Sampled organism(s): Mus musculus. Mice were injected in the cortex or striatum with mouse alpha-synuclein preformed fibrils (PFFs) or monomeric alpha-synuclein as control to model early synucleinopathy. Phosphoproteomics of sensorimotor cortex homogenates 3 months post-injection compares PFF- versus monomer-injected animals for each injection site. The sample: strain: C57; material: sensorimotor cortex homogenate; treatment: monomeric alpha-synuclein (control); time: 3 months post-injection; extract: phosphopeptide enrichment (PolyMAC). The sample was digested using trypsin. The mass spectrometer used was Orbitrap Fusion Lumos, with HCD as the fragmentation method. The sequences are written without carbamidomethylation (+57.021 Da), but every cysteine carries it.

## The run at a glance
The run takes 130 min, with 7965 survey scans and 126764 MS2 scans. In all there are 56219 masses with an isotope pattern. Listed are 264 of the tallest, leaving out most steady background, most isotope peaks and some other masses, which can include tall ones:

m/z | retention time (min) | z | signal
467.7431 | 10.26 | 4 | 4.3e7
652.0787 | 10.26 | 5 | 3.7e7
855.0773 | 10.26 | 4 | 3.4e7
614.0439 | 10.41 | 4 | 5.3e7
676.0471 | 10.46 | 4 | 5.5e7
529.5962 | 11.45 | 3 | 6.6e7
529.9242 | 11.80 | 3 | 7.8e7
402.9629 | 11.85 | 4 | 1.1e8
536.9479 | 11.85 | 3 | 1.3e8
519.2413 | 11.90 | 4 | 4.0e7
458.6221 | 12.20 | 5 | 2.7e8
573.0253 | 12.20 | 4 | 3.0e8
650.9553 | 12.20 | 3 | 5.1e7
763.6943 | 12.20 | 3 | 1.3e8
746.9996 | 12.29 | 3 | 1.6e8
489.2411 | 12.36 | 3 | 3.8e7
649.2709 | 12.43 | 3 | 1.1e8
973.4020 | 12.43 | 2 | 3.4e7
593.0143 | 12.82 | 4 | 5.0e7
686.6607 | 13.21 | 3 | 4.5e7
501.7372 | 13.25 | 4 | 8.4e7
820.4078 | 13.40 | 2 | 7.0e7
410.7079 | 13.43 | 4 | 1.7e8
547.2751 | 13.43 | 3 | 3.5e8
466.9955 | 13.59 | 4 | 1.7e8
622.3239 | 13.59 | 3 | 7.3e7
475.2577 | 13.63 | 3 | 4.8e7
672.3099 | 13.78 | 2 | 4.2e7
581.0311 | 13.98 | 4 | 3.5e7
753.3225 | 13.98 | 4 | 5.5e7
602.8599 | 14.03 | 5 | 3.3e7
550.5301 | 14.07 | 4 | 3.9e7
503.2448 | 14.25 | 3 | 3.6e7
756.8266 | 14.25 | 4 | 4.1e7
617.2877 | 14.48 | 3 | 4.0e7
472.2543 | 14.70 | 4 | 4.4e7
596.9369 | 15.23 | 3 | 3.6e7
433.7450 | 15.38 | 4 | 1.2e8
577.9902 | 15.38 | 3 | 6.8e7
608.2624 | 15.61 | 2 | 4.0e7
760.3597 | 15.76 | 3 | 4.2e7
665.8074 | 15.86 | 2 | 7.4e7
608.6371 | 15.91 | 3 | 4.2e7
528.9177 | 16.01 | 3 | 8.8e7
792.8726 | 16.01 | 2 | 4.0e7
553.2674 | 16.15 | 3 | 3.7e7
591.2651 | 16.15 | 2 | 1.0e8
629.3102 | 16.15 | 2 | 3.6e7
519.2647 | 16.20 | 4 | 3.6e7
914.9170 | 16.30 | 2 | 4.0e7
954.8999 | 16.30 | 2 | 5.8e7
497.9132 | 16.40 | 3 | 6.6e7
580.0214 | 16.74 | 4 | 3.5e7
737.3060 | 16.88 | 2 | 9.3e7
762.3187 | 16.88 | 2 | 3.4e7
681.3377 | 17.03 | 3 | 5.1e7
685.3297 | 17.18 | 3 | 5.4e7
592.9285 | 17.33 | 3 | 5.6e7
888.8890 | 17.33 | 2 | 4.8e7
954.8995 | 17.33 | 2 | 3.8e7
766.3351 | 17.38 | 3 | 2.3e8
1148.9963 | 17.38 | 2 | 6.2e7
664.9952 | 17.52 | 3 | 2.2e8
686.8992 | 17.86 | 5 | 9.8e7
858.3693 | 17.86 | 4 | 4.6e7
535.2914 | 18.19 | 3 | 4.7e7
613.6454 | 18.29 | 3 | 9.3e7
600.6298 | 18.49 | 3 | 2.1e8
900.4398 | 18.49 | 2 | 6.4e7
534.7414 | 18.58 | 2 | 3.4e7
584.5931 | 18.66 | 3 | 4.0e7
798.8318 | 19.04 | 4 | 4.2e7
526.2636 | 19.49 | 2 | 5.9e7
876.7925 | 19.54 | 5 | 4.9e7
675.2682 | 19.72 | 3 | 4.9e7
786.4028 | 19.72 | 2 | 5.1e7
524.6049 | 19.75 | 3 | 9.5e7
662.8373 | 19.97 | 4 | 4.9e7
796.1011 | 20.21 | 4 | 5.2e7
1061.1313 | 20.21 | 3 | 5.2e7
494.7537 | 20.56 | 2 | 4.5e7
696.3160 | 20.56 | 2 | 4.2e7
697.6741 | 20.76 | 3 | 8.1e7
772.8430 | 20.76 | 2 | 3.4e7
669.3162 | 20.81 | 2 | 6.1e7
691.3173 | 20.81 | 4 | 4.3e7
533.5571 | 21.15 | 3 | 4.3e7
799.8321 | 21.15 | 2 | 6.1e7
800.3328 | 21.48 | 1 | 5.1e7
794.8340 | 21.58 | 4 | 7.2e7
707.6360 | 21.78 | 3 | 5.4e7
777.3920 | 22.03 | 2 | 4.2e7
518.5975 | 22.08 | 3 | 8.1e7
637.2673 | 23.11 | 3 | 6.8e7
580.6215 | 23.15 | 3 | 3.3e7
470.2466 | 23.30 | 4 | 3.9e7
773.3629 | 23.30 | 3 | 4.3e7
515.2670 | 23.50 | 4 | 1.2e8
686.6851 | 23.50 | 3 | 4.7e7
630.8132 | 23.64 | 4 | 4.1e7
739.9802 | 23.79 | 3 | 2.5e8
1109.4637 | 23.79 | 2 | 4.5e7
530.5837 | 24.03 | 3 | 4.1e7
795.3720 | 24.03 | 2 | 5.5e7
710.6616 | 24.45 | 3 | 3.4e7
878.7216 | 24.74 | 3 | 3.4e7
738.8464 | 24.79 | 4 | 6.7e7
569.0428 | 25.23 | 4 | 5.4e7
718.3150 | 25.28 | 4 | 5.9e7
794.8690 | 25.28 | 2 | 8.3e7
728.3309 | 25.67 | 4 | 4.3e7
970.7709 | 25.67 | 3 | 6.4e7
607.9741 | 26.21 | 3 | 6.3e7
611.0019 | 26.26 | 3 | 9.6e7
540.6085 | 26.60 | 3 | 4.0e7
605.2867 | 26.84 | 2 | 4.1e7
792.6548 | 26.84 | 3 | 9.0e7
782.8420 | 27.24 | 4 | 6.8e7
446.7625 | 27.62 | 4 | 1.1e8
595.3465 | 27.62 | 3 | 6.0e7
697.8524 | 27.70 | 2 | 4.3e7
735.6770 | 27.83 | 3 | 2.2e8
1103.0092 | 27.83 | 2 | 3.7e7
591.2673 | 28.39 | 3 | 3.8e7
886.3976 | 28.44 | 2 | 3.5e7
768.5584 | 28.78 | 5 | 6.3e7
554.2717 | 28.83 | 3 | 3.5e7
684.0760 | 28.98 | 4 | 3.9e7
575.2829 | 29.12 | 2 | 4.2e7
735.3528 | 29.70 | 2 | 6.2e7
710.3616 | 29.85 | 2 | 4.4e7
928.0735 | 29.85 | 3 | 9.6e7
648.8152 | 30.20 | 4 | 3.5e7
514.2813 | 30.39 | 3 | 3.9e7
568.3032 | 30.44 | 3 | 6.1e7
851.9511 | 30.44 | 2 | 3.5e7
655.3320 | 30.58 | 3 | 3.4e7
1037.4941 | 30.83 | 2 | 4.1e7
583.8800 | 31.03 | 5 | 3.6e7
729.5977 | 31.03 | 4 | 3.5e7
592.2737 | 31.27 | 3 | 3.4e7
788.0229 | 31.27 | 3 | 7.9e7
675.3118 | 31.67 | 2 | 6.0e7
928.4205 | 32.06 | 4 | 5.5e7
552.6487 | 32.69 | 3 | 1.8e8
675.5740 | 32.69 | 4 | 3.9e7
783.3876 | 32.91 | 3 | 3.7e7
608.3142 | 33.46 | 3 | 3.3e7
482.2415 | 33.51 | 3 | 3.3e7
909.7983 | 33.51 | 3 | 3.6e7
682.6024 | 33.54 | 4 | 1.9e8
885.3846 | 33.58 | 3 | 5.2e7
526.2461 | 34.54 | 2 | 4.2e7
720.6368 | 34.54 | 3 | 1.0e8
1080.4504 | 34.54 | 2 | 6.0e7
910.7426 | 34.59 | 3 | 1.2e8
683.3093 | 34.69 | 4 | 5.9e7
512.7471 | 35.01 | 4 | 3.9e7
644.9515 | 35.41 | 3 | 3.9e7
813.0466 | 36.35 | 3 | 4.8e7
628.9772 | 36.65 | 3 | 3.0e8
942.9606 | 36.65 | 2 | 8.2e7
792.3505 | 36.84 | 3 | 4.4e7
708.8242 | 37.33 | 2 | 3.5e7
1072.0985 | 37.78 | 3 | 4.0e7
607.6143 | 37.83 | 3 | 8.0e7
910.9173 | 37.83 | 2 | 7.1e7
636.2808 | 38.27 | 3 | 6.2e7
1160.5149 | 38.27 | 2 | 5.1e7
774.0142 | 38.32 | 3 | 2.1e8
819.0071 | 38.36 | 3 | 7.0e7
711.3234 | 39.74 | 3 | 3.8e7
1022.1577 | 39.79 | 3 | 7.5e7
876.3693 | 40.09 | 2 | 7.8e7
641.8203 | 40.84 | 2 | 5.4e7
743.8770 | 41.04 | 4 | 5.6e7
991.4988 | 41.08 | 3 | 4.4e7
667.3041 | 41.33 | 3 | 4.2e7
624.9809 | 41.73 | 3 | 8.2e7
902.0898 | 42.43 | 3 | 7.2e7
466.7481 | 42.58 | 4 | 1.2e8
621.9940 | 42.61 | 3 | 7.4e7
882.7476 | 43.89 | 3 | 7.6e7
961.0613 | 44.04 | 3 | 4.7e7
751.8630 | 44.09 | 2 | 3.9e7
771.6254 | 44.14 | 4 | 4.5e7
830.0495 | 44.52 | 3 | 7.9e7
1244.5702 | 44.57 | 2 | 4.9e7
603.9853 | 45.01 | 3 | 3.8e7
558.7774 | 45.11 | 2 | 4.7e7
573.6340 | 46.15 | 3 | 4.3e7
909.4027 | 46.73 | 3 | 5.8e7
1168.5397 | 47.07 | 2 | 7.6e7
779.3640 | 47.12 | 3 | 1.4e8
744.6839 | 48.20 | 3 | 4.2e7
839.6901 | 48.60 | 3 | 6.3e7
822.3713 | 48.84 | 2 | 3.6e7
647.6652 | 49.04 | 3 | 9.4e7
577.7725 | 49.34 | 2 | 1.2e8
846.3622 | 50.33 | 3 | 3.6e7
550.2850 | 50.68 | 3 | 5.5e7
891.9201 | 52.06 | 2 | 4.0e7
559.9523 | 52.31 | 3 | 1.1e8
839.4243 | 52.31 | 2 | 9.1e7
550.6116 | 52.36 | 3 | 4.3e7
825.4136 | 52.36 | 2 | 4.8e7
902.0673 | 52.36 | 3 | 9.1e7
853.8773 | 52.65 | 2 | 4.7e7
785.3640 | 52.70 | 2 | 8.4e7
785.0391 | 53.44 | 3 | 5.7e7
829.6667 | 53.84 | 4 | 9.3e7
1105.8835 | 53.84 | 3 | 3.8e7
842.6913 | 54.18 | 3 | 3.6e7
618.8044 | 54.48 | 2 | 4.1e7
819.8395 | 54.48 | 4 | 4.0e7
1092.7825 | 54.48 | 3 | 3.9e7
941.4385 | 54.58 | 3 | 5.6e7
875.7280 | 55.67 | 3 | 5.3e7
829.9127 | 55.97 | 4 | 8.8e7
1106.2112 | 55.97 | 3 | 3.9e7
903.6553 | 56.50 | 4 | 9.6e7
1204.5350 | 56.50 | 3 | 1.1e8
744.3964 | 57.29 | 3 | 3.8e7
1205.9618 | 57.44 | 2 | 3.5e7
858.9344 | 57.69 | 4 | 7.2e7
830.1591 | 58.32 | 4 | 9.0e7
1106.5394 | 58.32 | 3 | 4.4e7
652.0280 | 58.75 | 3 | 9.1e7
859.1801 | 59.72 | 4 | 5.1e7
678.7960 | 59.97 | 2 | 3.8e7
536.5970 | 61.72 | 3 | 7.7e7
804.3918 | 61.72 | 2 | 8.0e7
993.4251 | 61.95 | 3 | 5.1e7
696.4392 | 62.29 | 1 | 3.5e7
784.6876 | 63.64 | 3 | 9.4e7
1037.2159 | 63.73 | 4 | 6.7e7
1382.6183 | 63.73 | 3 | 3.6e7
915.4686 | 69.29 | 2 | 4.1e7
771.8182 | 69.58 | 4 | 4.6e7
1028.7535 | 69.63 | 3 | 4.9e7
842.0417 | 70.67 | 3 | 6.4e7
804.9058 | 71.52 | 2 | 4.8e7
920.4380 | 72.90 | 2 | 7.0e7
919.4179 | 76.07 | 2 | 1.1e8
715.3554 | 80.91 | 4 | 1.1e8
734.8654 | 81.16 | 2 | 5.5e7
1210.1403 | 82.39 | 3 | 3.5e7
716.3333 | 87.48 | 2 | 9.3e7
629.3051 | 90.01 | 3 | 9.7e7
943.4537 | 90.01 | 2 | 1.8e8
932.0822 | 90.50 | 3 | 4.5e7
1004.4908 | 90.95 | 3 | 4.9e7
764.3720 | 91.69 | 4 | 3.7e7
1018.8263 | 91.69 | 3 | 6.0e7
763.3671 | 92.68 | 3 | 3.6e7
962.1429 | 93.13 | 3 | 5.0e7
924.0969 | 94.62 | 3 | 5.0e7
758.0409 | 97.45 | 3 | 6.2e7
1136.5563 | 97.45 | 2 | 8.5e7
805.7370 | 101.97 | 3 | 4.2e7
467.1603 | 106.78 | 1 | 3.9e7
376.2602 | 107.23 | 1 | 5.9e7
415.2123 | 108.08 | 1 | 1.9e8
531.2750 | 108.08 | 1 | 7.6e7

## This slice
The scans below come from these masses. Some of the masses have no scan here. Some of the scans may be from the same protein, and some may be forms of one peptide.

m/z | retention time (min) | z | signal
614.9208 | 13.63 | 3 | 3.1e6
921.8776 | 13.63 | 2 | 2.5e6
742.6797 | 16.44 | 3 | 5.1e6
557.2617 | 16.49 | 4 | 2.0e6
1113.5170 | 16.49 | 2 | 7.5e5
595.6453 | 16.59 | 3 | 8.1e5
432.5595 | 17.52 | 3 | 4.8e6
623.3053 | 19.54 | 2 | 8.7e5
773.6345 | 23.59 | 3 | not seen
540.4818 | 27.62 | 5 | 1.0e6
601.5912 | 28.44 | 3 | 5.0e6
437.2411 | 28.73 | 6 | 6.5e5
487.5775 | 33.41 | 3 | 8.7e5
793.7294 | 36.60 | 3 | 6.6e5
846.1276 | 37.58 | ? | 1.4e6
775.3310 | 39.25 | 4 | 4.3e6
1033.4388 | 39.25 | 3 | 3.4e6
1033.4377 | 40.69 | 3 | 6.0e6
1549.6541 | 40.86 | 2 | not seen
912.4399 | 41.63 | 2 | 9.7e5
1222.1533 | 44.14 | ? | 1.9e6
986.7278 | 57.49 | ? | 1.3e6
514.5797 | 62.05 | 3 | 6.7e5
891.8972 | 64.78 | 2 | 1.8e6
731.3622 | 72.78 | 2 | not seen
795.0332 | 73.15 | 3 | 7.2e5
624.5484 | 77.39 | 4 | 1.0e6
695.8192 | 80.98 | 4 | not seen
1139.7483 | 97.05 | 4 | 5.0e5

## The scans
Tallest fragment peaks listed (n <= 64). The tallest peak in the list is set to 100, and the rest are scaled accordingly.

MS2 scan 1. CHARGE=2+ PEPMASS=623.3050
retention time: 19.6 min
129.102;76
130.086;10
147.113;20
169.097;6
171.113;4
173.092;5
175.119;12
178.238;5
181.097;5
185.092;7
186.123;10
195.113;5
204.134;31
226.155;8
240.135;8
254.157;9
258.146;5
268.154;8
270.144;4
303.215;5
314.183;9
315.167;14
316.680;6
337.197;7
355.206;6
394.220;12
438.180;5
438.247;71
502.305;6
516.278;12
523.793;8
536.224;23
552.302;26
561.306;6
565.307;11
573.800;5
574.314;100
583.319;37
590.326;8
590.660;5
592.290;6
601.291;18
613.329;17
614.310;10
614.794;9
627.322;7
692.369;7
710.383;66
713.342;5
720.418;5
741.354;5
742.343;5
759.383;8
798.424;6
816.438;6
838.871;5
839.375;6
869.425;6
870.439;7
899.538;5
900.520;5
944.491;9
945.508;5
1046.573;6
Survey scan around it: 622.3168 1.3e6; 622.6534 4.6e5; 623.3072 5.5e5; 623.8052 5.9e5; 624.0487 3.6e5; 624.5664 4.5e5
First choice: TPRT(ph)PPPSQGK [probable, 95%]
Protein: Isoform 4 of Myelin basic protein (Mbp, P04370-4) (or a close relative)
Peaks accounted for:
574.314: parent-H3PO4(2+)
129.102: y1-H2O
438.247: b4-H3PO4
710.383: y7
204.134: y2
536.224: b4
147.113: y1
613.329: y6
315.167: y3-NH3
516.278: y5
130.086: y1-NH3
186.123: y2-H2O
614.794: parent-NH3(2+)
314.183: y3-H2O
944.491: b9-H3PO4
268.154: b5-H3PO4(2+)
523.793: y10-H3PO4(2+)
692.369: y7-H2O
337.197: b3-H2O
185.092: internal-PS
1046.573: y10-H3PO4
316.680: b6-H3PO4(2+)
816.438: b8-H3PO4
355.206: b3
195.113: internal-PP
181.097: b2-H2O
171.113: a2

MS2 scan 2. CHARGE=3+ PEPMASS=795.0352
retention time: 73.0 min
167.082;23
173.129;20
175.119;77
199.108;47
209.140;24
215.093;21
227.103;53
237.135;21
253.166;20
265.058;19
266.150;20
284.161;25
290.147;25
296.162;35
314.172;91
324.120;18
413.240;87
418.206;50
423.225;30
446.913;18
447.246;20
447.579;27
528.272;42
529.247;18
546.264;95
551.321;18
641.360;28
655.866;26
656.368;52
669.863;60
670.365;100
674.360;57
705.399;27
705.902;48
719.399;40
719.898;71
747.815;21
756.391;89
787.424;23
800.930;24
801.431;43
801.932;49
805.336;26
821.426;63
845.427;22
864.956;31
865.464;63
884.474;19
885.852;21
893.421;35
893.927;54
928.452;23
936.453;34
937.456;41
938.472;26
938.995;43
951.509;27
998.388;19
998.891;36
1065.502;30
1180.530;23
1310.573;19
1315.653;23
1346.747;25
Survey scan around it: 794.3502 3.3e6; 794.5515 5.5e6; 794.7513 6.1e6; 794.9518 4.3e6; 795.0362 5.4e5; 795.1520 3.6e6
First choice: LSTEPS(ph)PEFSNYSEIAKFEK [possible, 60%]; or LS(ph)TEPSPEFSNYSEIAKFEK [unlikely, 15%]; or LST(ph)EPSPEFSNYSEIAKFEK [unlikely, 10%]
These differ only in where the modification sits.
Protein: Reticulon-4 (Rtn4, Q99P72)
Fragments explained for the first candidate:
528.272: b5
423.225: y3
951.509: y8
284.161: b3-H2O
1315.653: y11
173.129: a2
551.321: y4

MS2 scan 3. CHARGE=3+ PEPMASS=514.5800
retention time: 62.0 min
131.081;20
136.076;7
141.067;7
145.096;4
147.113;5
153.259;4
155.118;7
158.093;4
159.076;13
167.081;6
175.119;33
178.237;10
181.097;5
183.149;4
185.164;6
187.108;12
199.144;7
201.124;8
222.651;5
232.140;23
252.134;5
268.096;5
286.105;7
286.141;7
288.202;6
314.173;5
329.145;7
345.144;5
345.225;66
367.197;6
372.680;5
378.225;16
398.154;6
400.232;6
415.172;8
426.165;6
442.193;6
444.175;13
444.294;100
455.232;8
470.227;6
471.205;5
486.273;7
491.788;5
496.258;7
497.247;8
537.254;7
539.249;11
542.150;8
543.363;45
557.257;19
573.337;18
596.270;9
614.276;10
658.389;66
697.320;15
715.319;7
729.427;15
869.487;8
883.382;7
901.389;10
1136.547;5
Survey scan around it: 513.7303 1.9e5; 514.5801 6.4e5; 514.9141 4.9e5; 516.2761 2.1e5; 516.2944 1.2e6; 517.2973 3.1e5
First choice: SAS(ph)TDLGTADVVLGR [possible, 60%]; or SAST(ph)DLGTADVVLGR [unlikely, 30%]; or S(ph)ASTDLGTADVVLGR [unlikely, 5%]
These differ only in where the modification sits.
Protein: R3H domain-containing protein 2 (R3hdm2, Q80TM6)
Fragments explained for the first candidate:
444.294: y4
658.389: y6
345.225: y3
543.363: y5
175.119: y1
232.140: y2
131.081: a2
557.257: b6-H3PO4
729.427: y7
444.175: b5-H3PO4
159.076: b2
614.276: b7-H3PO4
901.389: b10-H3PO4
869.487: y9-H2O
542.150: b5
286.141: internal-DLG
141.067: b2-H2O
329.145: b4-H3PO4
199.144: internal-VV
715.319: b8-H3PO4
314.173: internal-DVV
222.651: y4(2+)
491.788: y10-H2O(2+)
158.093: y1-NH3

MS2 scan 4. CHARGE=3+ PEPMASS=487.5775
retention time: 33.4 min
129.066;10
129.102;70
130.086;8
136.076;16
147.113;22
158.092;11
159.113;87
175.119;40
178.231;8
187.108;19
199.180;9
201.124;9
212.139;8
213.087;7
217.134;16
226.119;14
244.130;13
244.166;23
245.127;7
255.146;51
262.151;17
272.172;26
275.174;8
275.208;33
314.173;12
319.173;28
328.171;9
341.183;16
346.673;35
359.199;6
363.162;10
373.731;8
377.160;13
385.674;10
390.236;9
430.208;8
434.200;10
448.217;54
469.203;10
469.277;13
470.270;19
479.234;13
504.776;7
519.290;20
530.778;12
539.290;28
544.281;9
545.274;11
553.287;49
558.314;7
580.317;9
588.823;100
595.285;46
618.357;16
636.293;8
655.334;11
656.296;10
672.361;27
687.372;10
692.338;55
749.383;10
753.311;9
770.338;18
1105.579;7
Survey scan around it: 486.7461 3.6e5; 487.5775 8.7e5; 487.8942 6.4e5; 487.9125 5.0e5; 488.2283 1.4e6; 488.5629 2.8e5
First choice: SVVS(ph)FDKVKESR [confident, 99%]
Protein: Scaffold attachment factor B1 (Safb, D3YXK2)
Peaks accounted for:
588.823: y10-H3PO4(2+)
159.113: a2
175.119: y1
539.290: y9-H3PO4(2+)
519.290: y4
187.108: b2
262.151: y2
618.357: y5
158.092: y1-NH3
373.731: y6(2+)
245.127: y2-NH3
504.776: y8(2+)

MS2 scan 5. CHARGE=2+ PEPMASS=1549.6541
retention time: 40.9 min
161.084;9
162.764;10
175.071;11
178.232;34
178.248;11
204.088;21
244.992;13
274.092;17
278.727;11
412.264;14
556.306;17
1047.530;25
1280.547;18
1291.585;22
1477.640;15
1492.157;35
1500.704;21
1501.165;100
First choice: KVVDYSQFQES(ph)DDADEDYGRDSGPPAK [unlikely, 25%]; or KVVDYS(ph)QFQESDDADEDYGRDSGPPAK [unlikely, 20%]; or KVVDY(ph)SQFQESDDADEDYGRDSGPPAK [unlikely, 10%]
These differ only in where the modification sits.
Protein: Nuclear ubiquitous casein and cyclin-dependent kinase substrate 1 (Nucks1, Q80XU3), if the peptide is right
Fragments explained for the first candidate:
1047.530: y10
1291.585: y12
556.306: y6
1477.640: y14

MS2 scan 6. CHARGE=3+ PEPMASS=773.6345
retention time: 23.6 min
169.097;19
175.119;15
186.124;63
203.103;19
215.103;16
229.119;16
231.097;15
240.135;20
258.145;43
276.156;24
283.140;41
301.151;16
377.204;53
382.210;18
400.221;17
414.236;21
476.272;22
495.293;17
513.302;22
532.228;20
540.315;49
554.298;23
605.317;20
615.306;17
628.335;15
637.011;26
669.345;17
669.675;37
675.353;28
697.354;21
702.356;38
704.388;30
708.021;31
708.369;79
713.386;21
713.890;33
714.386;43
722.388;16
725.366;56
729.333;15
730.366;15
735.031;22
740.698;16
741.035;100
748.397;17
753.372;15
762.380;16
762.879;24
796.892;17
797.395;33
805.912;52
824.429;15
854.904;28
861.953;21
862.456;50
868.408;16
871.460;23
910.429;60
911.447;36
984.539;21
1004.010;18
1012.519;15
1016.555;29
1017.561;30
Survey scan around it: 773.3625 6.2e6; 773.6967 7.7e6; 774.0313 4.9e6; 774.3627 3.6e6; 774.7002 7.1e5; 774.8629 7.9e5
First choice: TEARSS(ph)DEENGPPSS(ph)PDLDR [possible, 40%]; or TEARS(ph)SDEENGPPSS(ph)PDLDR [unlikely, 25%]; or TEARSS(ph)DEENGPPS(ph)SPDLDR [unlikely, 10%]; or TEARS(ph)SDEENGPPS(ph)SPDLDR [unlikely, 5%]
These differ only in where the modification sits.
Protein: Proline-rich AKT1 substrate 1 (Akt1s1, Q9D1F4), if the peptide is right
Fragments explained for the first candidate:
532.228: y9(2+)
203.103: a2
615.306: y5
868.408: y8-H3PO4
231.097: b2
175.119: y1

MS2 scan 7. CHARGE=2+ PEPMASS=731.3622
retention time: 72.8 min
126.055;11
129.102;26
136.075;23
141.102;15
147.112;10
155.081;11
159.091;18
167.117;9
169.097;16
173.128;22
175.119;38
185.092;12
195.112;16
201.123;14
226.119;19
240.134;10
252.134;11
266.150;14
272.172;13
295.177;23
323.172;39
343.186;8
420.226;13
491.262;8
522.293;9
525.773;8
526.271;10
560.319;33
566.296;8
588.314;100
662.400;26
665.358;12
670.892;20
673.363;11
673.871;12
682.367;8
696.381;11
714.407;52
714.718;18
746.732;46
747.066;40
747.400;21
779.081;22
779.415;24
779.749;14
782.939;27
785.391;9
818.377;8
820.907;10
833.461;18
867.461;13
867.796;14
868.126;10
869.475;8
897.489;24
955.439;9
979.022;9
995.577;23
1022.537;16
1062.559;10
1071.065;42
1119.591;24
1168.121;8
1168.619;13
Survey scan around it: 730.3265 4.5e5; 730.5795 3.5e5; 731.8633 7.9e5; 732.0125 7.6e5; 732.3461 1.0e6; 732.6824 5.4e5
First choice: LSIHDVPS(ph)SLWK [possible, 60%]; or LSIHDVPSS(ph)LWK [unlikely, 30%]
These differ only in where the modification sits.
Protein: Netrin receptor UNC5A (Unc5a, Q8K1S4)
Fragments explained for the first candidate:
129.102: y1-H2O
173.128: a2
159.091: W immonium
201.123: b2
665.358: b6
526.271: y9-H3PO4(2+)+i
147.112: y1
682.367: parent-H3PO4(2+)
566.296: b5
525.773: y9-H3PO4(2+)

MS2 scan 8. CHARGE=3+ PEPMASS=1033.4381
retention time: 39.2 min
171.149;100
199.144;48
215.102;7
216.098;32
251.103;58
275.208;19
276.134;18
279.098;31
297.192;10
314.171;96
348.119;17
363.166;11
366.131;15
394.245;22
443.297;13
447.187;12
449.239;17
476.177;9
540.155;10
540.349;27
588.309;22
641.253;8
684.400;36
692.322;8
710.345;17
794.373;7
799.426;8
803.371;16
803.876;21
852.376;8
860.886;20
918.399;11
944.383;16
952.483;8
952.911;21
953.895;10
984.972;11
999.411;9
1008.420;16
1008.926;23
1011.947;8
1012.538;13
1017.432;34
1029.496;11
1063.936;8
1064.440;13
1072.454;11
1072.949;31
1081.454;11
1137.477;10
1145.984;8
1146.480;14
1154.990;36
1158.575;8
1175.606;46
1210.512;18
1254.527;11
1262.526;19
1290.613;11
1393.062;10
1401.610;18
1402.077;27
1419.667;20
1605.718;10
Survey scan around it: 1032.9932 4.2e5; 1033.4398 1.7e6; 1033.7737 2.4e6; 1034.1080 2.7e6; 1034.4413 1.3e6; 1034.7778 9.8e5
First choice: VVDYSQFQES(ph)DDADEDYGRDSGPPAKK [confident, 99%]
Protein: Nuclear ubiquitous casein and cyclin-dependent kinase substrate 1 (Nucks1, Q80XU3)
Peaks accounted for:
171.149: a2
314.171: b3
251.103: internal-YS
199.144: b2
1175.606: y11
684.400: y7
1154.990: y21-H3PO4(2+)
1017.432: y19-H3PO4(2+)
216.098: internal-SQ
279.098: internal-DY
540.349: y5
588.309: y11(2+)
394.245: internal-PPAK
952.911: y18-H3PO4(2+)
803.876: y15(2+)+i
1419.667: y13
860.886: y16(2+)
1262.526: y23-H3PO4(2+)
275.208: y2
276.134: internal-QF
1401.610: y25-H3PO4(2+)
710.345: y13(2+)
348.119: internal-DYS-H2O
803.371: y15(2+)
366.131: internal-DYS
1012.538: y10
443.297: y4
363.166: internal-SQF
1081.454: y20-H3PO4(2+)
1290.613: y12
918.399: y17(2+)
1605.718: y15
1393.062: y24(2+)
297.192: internal-PAK
852.376: y16-NH3(2+)
1158.575: y11-NH3
692.322: b6
799.426: y8
794.373: y15-H2O(2+)
215.102: internal-VD

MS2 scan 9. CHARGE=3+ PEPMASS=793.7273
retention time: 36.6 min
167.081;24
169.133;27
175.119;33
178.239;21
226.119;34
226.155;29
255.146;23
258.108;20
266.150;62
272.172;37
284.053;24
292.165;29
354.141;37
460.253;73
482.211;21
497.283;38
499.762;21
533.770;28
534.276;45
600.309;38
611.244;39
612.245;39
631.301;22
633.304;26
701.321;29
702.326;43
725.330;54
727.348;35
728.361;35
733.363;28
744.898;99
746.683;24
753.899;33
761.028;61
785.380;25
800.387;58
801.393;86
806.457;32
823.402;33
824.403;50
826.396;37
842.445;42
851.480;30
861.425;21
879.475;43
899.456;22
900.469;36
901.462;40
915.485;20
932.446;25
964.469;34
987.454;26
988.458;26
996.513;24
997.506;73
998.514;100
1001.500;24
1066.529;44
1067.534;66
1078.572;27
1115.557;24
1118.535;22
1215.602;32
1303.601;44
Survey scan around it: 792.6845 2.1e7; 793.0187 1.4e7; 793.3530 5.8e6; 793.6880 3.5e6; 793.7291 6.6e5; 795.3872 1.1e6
First choice: AAQGARPGGLPTPSPGPTTS(ph)PGPAR isolated at M+1 [unlikely, 30%]; or AAQGARPGGLPT(ph)PSPGPTTSPGPAR isolated at M+1 [unlikely, 5%]; or AAQGARPGGLPTPSPGPTT(ph)SPGPAR isolated at M+1 [unlikely, 5%]; or AAQGARPGGLPTPS(ph)PGPTTSPGPAR isolated at M+1 [unlikely, 5%]
These differ only in where the modification sits.
Protein: Tetratricopeptide repeat protein 9B (Ttc9b, Q9D6E4), if the peptide is right
Fragments explained for the first candidate:
879.475: b10
497.283: y5
826.396: y17-H2O(2+)
175.119: y1
851.480: a10
932.446: b20-H2O(2+)
1118.535: y23(2+)
482.211: y9(2+)

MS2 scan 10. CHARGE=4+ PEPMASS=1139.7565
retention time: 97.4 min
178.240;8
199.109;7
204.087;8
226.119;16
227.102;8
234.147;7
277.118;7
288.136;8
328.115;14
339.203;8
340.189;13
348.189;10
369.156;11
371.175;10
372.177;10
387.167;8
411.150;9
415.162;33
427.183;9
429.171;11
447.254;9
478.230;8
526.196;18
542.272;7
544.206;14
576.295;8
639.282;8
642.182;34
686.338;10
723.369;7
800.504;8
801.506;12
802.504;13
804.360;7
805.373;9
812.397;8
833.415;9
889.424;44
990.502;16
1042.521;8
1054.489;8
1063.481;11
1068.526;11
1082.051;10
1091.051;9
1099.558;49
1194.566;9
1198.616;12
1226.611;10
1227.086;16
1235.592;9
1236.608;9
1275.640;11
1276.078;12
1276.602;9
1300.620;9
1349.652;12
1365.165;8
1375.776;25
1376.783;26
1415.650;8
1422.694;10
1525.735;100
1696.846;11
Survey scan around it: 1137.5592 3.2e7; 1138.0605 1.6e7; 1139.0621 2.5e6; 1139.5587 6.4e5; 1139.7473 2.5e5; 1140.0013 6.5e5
First choice: ESETFS(ph)DSS(ph)PIEIIDEFPTFVSAKDDSPKEYTDLEVSNK [unlikely, 10%]; or ES(ph)ETFSDSS(ph)PIEIIDEFPTFVSAKDDSPKEYTDLEVSNK [unlikely, 10%]; or ESETFSDS(ph)S(ph)PIEIIDEFPTFVSAKDDSPKEYTDLEVSNK [unlikely, 5%]
These differ only in where the modification sits.
Protein: Reticulon-4 (Rtn4, Q99P72), if the peptide is right
Fragments explained for the first candidate:
1227.086: y22-NH3(2+)
328.115: b3-H2O
1068.526: y9
348.189: y3
1422.694: y12
1226.611: y22-H2O(2+)
1300.620: y23-NH3(2+)
447.254: y4
1235.592: y22(2+)
576.295: y5
1365.165: y24-NH3(2+)
1054.489: y19-NH3(2+)
542.272: y14(3+)
804.360: y14-NH3(2+)

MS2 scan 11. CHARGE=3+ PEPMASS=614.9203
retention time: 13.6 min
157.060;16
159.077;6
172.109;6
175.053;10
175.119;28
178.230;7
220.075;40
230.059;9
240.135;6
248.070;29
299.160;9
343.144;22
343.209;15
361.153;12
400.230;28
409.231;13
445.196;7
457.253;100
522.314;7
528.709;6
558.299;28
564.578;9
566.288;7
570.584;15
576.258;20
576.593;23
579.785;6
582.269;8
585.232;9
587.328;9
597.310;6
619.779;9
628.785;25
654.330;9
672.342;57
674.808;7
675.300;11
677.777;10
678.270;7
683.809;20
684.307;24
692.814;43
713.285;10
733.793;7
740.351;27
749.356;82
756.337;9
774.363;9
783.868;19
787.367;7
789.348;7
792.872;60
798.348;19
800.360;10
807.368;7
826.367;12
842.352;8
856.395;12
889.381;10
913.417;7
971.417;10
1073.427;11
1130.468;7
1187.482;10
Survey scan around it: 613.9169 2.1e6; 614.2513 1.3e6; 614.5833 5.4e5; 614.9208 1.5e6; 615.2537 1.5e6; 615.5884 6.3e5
First choice: CSLQREDS(ph)DGGTGGPAR [confident, 99%]
Protein: Tetratricopeptide repeat protein 9B (Ttc9b, Q9D6E4)
Peaks accounted for:
457.253: y5
749.356: y15-H3PO4(2+)
792.872: y16-H3PO4(2+)
672.342: y8
692.814: y14-H3PO4(2+)
220.075: a2
248.070: b2
558.299: y6
400.230: y4
175.119: y1
628.785: y13-H3PO4(2+)
343.144: b3-H2O
798.348: y15(2+)
343.209: y3
361.153: b3
856.395: y10-H3PO4
1073.427: b9-H3PO4
1187.482: b11-H3PO4
677.777: y13(2+)
889.381: b7
971.417: y11-H3PO4
230.059: b2-H2O
299.160: y7-H2O(2+)
756.337: b6-H2O
774.363: b6
654.330: y8-H2O
1130.468: b10-H3PO4
789.348: y15-H2O(2+)
445.196: b7(2+)
787.367: y9
597.310: y7-H2O
159.077: internal-GT
172.109: y3(2+)

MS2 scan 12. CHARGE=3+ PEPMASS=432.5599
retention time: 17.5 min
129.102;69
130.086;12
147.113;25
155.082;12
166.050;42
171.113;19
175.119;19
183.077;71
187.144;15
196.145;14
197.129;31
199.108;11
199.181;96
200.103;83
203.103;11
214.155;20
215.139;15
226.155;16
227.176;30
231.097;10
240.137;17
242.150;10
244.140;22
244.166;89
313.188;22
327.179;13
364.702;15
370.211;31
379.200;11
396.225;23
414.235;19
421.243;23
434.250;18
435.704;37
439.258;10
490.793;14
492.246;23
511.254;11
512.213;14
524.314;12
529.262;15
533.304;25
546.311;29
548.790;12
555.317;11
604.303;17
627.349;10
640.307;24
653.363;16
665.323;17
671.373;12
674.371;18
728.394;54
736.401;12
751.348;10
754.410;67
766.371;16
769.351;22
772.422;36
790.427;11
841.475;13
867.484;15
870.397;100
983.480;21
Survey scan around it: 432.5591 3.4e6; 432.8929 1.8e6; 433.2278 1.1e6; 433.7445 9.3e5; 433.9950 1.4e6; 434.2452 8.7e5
First choice: AQIITEKTS(ph)PK [likely, 80%]; or AQIITEKT(ph)SPK [unlikely, 20%]
These differ only in where the modification sits.
Protein: Reticulon-4 (Rtn4, Q99P72)
Fragments explained for the first candidate:
870.397: y7
199.181: internal-II-CO
244.166: y2
200.103: b2
183.077: b2-NH3
129.102: y1-H2O
435.704: y7(2+)
772.422: y7-H3PO4
197.129: internal-IT-H2O
227.176: internal-II
147.113: y1
640.307: y5
492.246: y8(2+)
769.351: y6
313.188: b3
983.480: y8
214.155: internal-QI-CO
414.235: y4-H3PO4
434.250: b8-H2O(2+)
604.303: y10-NH3(2+)
226.155: y2-H2O
215.139: internal-IT
187.144: internal-IT-CO
512.213: y4
548.790: y9(2+)
671.373: y6-H3PO4
130.086: y1-NH3
203.103: internal-TE-CO
242.150: internal-QI
231.097: internal-TE
751.348: y6-H2O

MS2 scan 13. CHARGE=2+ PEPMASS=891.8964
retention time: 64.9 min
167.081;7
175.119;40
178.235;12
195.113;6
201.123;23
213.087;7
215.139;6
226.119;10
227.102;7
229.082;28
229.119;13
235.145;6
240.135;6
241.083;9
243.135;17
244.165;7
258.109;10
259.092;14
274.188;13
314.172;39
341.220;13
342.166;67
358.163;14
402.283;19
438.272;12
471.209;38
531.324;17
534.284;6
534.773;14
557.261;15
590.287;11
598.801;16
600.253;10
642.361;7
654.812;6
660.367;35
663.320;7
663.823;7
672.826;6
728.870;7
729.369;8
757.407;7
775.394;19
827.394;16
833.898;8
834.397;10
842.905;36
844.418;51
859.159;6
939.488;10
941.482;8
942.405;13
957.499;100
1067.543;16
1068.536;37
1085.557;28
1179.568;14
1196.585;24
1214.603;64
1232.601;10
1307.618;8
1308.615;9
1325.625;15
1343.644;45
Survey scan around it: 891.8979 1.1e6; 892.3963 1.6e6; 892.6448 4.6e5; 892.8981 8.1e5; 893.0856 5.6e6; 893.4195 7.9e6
First choice: (ac)-ADLEEQLS(ph)DEEKVR [confident, 99%]
Protein: F-actin-capping protein subunit alpha-2 (Capza2, P47754)
Peaks accounted for:
957.499: y8-H3PO4
342.166: b3
1214.603: y10-H3PO4
844.418: y7-H3PO4
1343.644: y11-H3PO4
175.119: y1
314.172: a3
471.209: b4
842.905: parent-H3PO4(2+)
660.367: y5
1085.557: y9-H3PO4
229.082: b2
201.123: internal-DL-CO
775.394: y6
402.283: y3
531.324: y4
243.135: internal-LE
259.092: internal-EE
358.163: internal-DLE
274.188: y2
229.119: internal-DL
258.109: internal-EQ
600.253: b5
241.083: internal-EE-H2O
729.369: y12-H3PO4(2+)+i
642.361: y5-H2O
728.870: y12-H3PO4(2+)
215.139: internal-LE-CO

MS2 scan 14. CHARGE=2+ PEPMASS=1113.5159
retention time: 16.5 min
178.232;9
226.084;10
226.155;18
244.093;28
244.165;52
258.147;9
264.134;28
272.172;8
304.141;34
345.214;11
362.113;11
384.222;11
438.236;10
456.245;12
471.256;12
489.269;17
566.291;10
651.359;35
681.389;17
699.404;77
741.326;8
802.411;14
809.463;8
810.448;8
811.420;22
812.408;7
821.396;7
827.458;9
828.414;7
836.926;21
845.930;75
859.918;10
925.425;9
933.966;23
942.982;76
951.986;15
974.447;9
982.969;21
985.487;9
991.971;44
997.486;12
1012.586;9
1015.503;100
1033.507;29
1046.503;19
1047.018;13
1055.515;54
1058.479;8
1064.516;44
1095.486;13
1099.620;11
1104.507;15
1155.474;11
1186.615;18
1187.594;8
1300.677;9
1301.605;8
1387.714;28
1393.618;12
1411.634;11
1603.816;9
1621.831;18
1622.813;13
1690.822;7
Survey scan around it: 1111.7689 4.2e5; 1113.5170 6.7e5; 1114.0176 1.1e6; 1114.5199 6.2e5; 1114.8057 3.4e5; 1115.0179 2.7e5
First choice: ENPPS(ph)PHSNSSGKQPLSGTPK [confident, 99%]
Protein: Swi5-dependent recombination DNA repair protein 1 homolog (Sfr1, Q8BP27)
Peaks accounted for:
699.404: y7
942.982: y19-H3PO4(2+)
845.930: y17-H3PO4(2+)
244.165: y2
1064.516: parent-H3PO4(2+)
991.971: y19(2+)
244.093: b2
1387.714: y14
811.420: y16(2+)
982.969: y19-H2O(2+)
1621.831: y16
226.155: y2-H2O
681.389: y7-H2O
489.269: y5
1104.507: parent-H2O(2+)
802.411: y16-H2O(2+)
456.245: internal-PLSGT
471.256: y5-H2O
362.113: internal-PPS(ph)
384.222: y4-H2O
1099.620: y11
345.214: y3
226.084: b2-H2O
1012.586: y10
1603.816: y16-H2O
258.147: internal-LSG
1300.677: y13
827.458: y8
741.326: b7-H3PO4

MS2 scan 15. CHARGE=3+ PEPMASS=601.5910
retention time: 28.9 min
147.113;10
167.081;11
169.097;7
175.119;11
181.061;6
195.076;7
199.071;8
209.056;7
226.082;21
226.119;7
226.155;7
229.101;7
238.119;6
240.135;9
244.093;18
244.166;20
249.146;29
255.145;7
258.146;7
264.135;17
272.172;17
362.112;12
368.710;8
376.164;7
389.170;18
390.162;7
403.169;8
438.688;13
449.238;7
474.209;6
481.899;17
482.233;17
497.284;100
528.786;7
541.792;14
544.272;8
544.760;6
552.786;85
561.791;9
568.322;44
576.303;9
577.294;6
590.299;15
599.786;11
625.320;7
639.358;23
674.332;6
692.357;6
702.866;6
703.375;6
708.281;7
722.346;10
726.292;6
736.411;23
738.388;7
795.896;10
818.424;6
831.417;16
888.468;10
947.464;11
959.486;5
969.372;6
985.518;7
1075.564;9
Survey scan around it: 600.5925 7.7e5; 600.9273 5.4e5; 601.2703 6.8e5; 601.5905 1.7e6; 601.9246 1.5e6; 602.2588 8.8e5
First choice: ENPPS(ph)PPTS(ph)PAAPQPR [likely, 70%]; or ENPPS(ph)PPT(ph)SPAAPQPR [unlikely, 30%]
These differ only in where the modification sits.
Protein: Swi5-dependent recombination DNA repair protein 1 homolog (Sfr1, Q8BP27)
Fragments explained for the first candidate:
497.284: y4
568.322: y5
249.146: y4(2+)
736.411: y7
639.358: y6
226.082: b2-H2O
244.093: b2
272.172: y2
362.112: internal-PPS(ph)
175.119: y1
599.786: y11(2+)
240.135: internal-PAA
368.710: y7(2+)
255.145: y2-NH3
969.372: b9-H3PO4

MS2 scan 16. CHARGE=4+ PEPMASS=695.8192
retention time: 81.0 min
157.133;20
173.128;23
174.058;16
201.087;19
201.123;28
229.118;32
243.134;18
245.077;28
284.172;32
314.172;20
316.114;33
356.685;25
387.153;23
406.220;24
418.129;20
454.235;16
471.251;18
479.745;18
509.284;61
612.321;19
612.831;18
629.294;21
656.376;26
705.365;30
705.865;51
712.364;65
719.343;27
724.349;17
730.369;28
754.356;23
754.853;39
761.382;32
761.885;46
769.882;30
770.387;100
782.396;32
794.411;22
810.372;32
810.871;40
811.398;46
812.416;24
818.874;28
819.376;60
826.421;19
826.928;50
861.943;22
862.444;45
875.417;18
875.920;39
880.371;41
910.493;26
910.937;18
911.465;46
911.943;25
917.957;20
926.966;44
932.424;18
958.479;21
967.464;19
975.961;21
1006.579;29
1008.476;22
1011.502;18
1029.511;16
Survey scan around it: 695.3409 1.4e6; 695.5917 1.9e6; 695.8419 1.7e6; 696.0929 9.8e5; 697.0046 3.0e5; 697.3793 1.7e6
First choice: (ac)-MEDIDQSSLVSSSADS(ph)PPRPPPAFK [possible, 45%]; or (ac)-MEDIDQSSLVSSS(ph)ADSPPRPPPAFK [unlikely, 20%]; or (ac)-MEDIDQSSLVSS(ph)SADSPPRPPPAFK [unlikely, 15%]; or (ac)-MEDIDQSSLVS(ph)SSADSPPRPPPAFK [unlikely, 5%]
These differ only in where the modification sits.
Protein: Reticulon-4 (Rtn4, Q99P72)
Fragments explained for the first candidate:
761.885: y15-H3PO4(2+)
911.465: y18-H3PO4(2+)
810.871: y15(2+)
1006.579: y9
656.376: y6
418.129: b3
174.058: b1

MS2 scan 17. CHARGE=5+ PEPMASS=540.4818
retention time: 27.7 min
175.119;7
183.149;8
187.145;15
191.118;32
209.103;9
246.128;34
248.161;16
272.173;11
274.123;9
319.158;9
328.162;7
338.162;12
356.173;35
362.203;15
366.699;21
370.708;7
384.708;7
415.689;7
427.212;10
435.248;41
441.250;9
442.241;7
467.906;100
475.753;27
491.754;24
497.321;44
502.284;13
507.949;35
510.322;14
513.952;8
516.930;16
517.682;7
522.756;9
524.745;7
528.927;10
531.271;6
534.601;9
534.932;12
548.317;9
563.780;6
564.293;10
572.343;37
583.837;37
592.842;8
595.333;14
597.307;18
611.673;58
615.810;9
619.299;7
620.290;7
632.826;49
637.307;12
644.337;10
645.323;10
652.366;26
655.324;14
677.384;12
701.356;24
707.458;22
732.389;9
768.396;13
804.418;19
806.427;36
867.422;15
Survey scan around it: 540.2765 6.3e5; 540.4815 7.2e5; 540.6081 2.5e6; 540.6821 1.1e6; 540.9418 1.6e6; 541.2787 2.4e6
First choice: KGGHSSTLPES(ph)FENKPSKPIPKPR [probable, 85%]
Protein: Ankyrin repeat and sterile alpha motif domain-containing protein 1B (Anks1b, Q8BIZ1)
Peaks accounted for:
497.321: y4
707.458: y6
510.322: y9(2+)
655.324: b7
768.396: b8
637.307: b7-H2O
272.173: y2
644.337: y16(3+)
319.158: b7-H2O(2+)
328.162: b7(2+)
384.708: b8(2+)
175.119: y1

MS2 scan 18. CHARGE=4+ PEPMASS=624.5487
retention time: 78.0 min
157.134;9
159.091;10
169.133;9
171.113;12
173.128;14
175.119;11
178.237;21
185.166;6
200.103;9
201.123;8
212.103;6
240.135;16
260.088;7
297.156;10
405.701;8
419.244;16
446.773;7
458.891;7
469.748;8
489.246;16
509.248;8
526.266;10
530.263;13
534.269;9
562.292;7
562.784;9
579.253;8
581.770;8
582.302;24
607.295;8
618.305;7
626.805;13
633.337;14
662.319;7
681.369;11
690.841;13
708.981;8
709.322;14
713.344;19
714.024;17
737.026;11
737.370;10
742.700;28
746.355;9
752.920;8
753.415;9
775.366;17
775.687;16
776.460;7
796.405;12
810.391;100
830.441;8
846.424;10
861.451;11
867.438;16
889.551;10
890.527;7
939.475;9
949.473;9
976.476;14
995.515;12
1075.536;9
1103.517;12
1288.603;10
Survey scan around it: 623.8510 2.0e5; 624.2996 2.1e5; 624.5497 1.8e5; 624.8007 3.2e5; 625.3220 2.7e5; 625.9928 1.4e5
First choice: GLS(ph)LSRFSWGAEGQKPGFGYGGR isolated at M+1 [possible, 40%]; or GLSLSRFS(ph)WGAEGQKPGFGYGGR isolated at M+1 [unlikely, 35%]; or GLSLS(ph)RFSWGAEGQKPGFGYGGR isolated at M+1 [unlikely, 20%]
These differ only in where the modification sits.
Protein: Isoform 4 of Myelin basic protein (Mbp, P04370-4) (or a close relative)
Fragments explained for the first candidate:
810.391: y8
713.344: y7
775.366: y21(3+)
240.135: b3-H3PO4
626.805: y12(2+)
690.841: y14(2+)
171.113: b2
1103.517: b20(2+)
175.119: y1
159.091: W immonium
581.770: y21(4+)
509.248: y5
830.441: b8-H3PO4
405.701: y8(2+)
469.748: y9(2+)
562.292: y11(2+)
662.319: y13(2+)
618.305: y12-NH3(2+)

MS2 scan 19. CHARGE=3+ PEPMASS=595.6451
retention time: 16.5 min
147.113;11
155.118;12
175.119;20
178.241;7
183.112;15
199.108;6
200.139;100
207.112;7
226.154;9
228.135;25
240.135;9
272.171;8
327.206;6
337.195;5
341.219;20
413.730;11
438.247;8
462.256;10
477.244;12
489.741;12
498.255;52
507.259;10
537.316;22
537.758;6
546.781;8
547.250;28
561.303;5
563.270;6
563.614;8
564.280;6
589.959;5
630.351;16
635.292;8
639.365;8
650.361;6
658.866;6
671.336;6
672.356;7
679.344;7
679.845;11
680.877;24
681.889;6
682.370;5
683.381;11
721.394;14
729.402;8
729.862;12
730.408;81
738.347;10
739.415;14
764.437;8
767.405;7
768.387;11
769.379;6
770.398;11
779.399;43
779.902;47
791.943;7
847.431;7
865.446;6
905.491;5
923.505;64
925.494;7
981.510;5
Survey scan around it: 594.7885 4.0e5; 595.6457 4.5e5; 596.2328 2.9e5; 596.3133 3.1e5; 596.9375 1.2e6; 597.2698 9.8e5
First choice: NIVTPRT(ph)PPPSQGKGR [probable, 90%]
Protein: Isoform 4 of Myelin basic protein (Mbp, P04370-4)
Peaks accounted for:
200.139: a2
730.408: y14-H3PO4(2+)
923.505: y9
779.902: y14(2+)+i
779.399: y14(2+)
228.135: b2
680.877: y13-H3PO4(2+)
175.119: y1
630.351: y12-H3PO4(2+)
729.862: y13(2+)
413.730: y8(2+)
768.387: b14-H2O(2+)
679.845: y12(2+)+i
770.398: y14-H2O(2+)
507.259: internal-PPPSQ
462.256: y9(2+)
764.437: b7-H3PO4
729.402: y7
679.344: y12(2+)
564.280: internal-PPPSQG
327.206: b3
199.108: internal-TP
905.491: y9-H2O

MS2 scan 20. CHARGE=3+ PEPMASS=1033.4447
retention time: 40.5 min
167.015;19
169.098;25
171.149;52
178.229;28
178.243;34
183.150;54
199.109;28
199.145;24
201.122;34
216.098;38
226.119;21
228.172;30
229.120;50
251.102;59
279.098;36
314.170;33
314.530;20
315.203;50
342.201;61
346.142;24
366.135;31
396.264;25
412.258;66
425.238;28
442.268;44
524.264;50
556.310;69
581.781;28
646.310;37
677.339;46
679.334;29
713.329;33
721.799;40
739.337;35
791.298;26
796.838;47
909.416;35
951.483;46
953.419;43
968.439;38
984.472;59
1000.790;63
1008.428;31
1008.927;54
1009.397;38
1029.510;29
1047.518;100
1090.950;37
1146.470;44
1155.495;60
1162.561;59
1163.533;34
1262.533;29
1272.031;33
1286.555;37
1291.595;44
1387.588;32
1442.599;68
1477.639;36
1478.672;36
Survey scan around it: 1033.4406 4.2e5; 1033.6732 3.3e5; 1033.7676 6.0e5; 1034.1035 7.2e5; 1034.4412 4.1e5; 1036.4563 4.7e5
First choice: KVVDYSQFQES(ph)DDADEDYGRDSGPPAK [possible, 50%]; or KVVDYS(ph)QFQESDDADEDYGRDSGPPAK [possible, 40%]
These differ only in where the modification sits.
Protein: Nuclear ubiquitous casein and cyclin-dependent kinase substrate 1 (Nucks1, Q80XU3)
Fragments explained for the first candidate:
1047.518: y10
556.310: y6
412.258: y4
1000.790: parent-H3PO4(3+)
1162.561: y11
315.203: y3
524.264: y10(2+)
796.838: y15(2+)
1291.595: y12
442.268: b4
1090.950: y20-H3PO4(2+)
646.310: y12(2+)
1477.639: y14
739.337: y14(2+)
201.122: y2-NH3
314.170: internal-VVD
228.172: b2
1029.510: y10-H2O
425.238: b4-NH3
581.781: y11(2+)

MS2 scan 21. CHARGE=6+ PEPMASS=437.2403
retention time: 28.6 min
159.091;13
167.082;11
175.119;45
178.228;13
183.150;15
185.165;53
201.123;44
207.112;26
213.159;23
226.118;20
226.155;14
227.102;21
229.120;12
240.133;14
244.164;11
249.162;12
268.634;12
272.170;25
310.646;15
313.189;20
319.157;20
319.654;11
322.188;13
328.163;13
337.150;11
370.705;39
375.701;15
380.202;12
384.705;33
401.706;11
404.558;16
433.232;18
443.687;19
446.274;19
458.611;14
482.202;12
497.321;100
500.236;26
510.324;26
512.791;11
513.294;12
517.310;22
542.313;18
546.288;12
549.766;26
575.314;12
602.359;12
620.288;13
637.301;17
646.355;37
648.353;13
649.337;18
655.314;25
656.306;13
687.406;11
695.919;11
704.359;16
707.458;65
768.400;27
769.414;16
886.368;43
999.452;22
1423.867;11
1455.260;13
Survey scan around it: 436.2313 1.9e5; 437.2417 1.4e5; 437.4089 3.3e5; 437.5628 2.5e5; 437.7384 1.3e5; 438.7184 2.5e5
Against scan 17, the neutral mass is about 79.97 Da lighter. Recurring here: that scan's b7(2+), b8, b8(2+), y1, y2, y4, y6 and y9(2+).
First choice: KGGHSSTLPESFENKPSKPIPKPR [confident, 99%]
Protein: Ankyrin repeat and sterile alpha motif domain-containing protein 1B (Anks1b, Q8BIZ1)
Peaks accounted for:
497.321: y4
707.458: y6
175.119: y1
384.705: b8(2+)
768.400: b8
510.324: y9(2+)
655.314: b7
272.170: y2
227.102: internal-PE
319.157: b7-H2O(2+)
313.189: internal-KPS
226.118: b3-NH3
433.232: b9(2+)
542.313: y14(3+)
637.301: b7-H2O
375.701: b8-H2O(2+)
226.155: internal-KP
328.163: b7(2+)
268.634: b6-H2O(2+)
513.294: y13(3+)
249.162: y4(2+)
380.202: b4
319.654: b7-NH3(2+)
687.406: y12-NH3(2+)
695.919: y12(2+)

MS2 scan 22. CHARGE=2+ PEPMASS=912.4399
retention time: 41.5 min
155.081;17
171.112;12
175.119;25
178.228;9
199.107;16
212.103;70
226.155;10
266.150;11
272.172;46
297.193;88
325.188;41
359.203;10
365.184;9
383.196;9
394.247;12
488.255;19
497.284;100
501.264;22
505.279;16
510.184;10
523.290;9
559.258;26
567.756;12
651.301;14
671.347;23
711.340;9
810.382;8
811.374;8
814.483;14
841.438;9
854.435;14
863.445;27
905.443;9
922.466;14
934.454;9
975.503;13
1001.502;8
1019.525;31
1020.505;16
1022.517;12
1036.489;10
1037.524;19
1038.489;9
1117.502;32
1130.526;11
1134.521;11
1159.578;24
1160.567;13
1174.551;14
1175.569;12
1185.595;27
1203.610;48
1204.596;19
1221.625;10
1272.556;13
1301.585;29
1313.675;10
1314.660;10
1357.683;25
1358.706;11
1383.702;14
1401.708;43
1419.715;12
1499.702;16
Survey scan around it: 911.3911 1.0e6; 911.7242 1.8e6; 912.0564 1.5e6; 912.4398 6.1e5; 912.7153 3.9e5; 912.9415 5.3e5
First choice: PGGLPTPSPGPTTS(ph)PGPAR [likely, 80%]; or PGGLPTPSPGPT(ph)TSPGPAR [unlikely, 10%]; or PGGLPTPSPGPTT(ph)SPGPAR [unlikely, 10%]
These differ only in where the modification sits.
Protein: Tetratricopeptide repeat protein 9B (Ttc9b, Q9D6E4)
Fragments explained for the first candidate:
497.284: y5
297.193: a4
212.103: b3
1203.610: y13-H3PO4
1401.708: y15-H3PO4
325.188: b4
1117.502: y11
1019.525: y11-H3PO4
1301.585: y13
863.445: parent-H3PO4(2+)
559.258: y11(2+)
175.119: y1
155.081: b2
199.107: internal-PT
1499.702: y15
505.279: b6-H2O
922.466: y10-H3PO4
651.301: y13(2+)
1383.702: b16-H3PO4
171.112: internal-GL
523.290: b6

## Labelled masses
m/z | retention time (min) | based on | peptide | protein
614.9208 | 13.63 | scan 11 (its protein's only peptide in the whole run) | CSLQREDS(ph)DGGTGGPAR | Ttc9b (rests on one peptide)
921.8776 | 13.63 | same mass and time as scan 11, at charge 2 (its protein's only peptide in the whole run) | CSLQREDS(ph)DGGTGGPAR | Ttc9b (rests on one peptide)
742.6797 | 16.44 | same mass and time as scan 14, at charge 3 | ENPPS(ph)PHSNSSGKQPLSGTPK | Sfr1
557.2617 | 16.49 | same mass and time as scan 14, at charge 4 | ENPPS(ph)PHSNSSGKQPLSGTPK | Sfr1
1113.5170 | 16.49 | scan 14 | ENPPS(ph)PHSNSSGKQPLSGTPK | Sfr1
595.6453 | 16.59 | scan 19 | NIVTPRT(ph)PPPSQGKGR | Mbp
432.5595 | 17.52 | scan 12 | AQIITEKTS(ph)PK (site uncertain) | Rtn4
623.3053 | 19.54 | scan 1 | TPRT(ph)PPPSQGK | Mbp (or a close relative)
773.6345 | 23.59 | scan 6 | TEARSS(ph)DEENGPPSS(ph)PDLDR (only a guess) | Akt1s1, if the peptide is right
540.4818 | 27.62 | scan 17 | KGGHSSTLPES(ph)FENKPSKPIPKPR | Anks1b
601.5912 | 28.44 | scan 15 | ENPPS(ph)PPTS(ph)PAAPQPR (site uncertain) | Sfr1
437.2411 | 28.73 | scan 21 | KGGHSSTLPESFENKPSKPIPKPR | Anks1b
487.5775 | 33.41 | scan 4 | SVVS(ph)FDKVKESR | Safb
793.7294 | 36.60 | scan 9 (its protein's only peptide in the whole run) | AAQGARPGGLPTPSPGPTTS(ph)PGPAR isolated at M+1 (only a guess) | Ttc9b, if the peptide is right (rests on one peptide)
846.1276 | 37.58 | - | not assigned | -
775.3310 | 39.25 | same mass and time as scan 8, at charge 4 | VVDYSQFQES(ph)DDADEDYGRDSGPPAKK | Nucks1
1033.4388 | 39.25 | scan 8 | VVDYSQFQES(ph)DDADEDYGRDSGPPAKK | Nucks1
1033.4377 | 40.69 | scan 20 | KVVDYSQFQES(ph)DDADEDYGRDSGPPAK (site uncertain) | Nucks1
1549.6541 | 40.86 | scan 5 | KVVDYSQFQES(ph)DDADEDYGRDSGPPAK (only a guess) | Nucks1, if the peptide is right
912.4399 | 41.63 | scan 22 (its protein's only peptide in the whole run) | PGGLPTPSPGPTTS(ph)PGPAR (site uncertain) | Ttc9b (rests on one peptide)
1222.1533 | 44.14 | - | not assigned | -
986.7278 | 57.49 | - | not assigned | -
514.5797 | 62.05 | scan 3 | SAS(ph)TDLGTADVVLGR (site uncertain) | R3hdm2
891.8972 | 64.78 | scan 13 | (ac)-ADLEEQLS(ph)DEEKVR | Capza2
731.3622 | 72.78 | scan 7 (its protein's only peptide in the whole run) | LSIHDVPS(ph)SLWK (site uncertain) | Unc5a (rests on one peptide)
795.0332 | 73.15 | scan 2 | LSTEPS(ph)PEFSNYSEIAKFEK (site uncertain) | Rtn4
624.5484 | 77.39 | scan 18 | GLS(ph)LSRFSWGAEGQKPGFGYGGR isolated at M+1 (site uncertain) | Mbp (or a close relative)
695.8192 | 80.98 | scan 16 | (ac)-MEDIDQSSLVSSSADS(ph)PPRPPPAFK (site uncertain) | Rtn4
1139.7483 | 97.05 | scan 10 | ESETFS(ph)DSS(ph)PIEIIDEFPTFVSAKDDSPKEYTDLEVSNK (only a guess) | Rtn4, if the peptide is right

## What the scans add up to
- Scans 1, 18 and 19: 3 peptides of Isoform 4 of Myelin basic protein (Mbp, P04370-4). These scans cover residues 116-154 of its 195 residues. 2 of the peptides could also come from a close relative.
- Scans 2, 12 and 16: 3 peptides of Reticulon-4 (Rtn4, Q99P72). These scans cover residues 1-25, 481-491 and 685-704 of its 1162 residues. Scan 10 may belong here too.
- Scans 8 and 20: 2 peptides of Nuclear ubiquitous casein and cyclin-dependent kinase substrate 1 (Nucks1, Q80XU3). These scans cover residues 9-36 of its 234 residues. Scan 5 may belong here too.
- Scans 11 and 22: 2 peptides of Tetratricopeptide repeat protein 9B (Ttc9b, Q9D6E4). These scans cover residues 101-119 and 219-235 of its 239 residues. Scan 9 may belong here too.
- Scans 14 and 15: 2 peptides of Swi5-dependent recombination DNA repair protein 1 homolog (Sfr1, Q8BP27). These scans cover residues 63-78 and 111-131 of its 319 residues.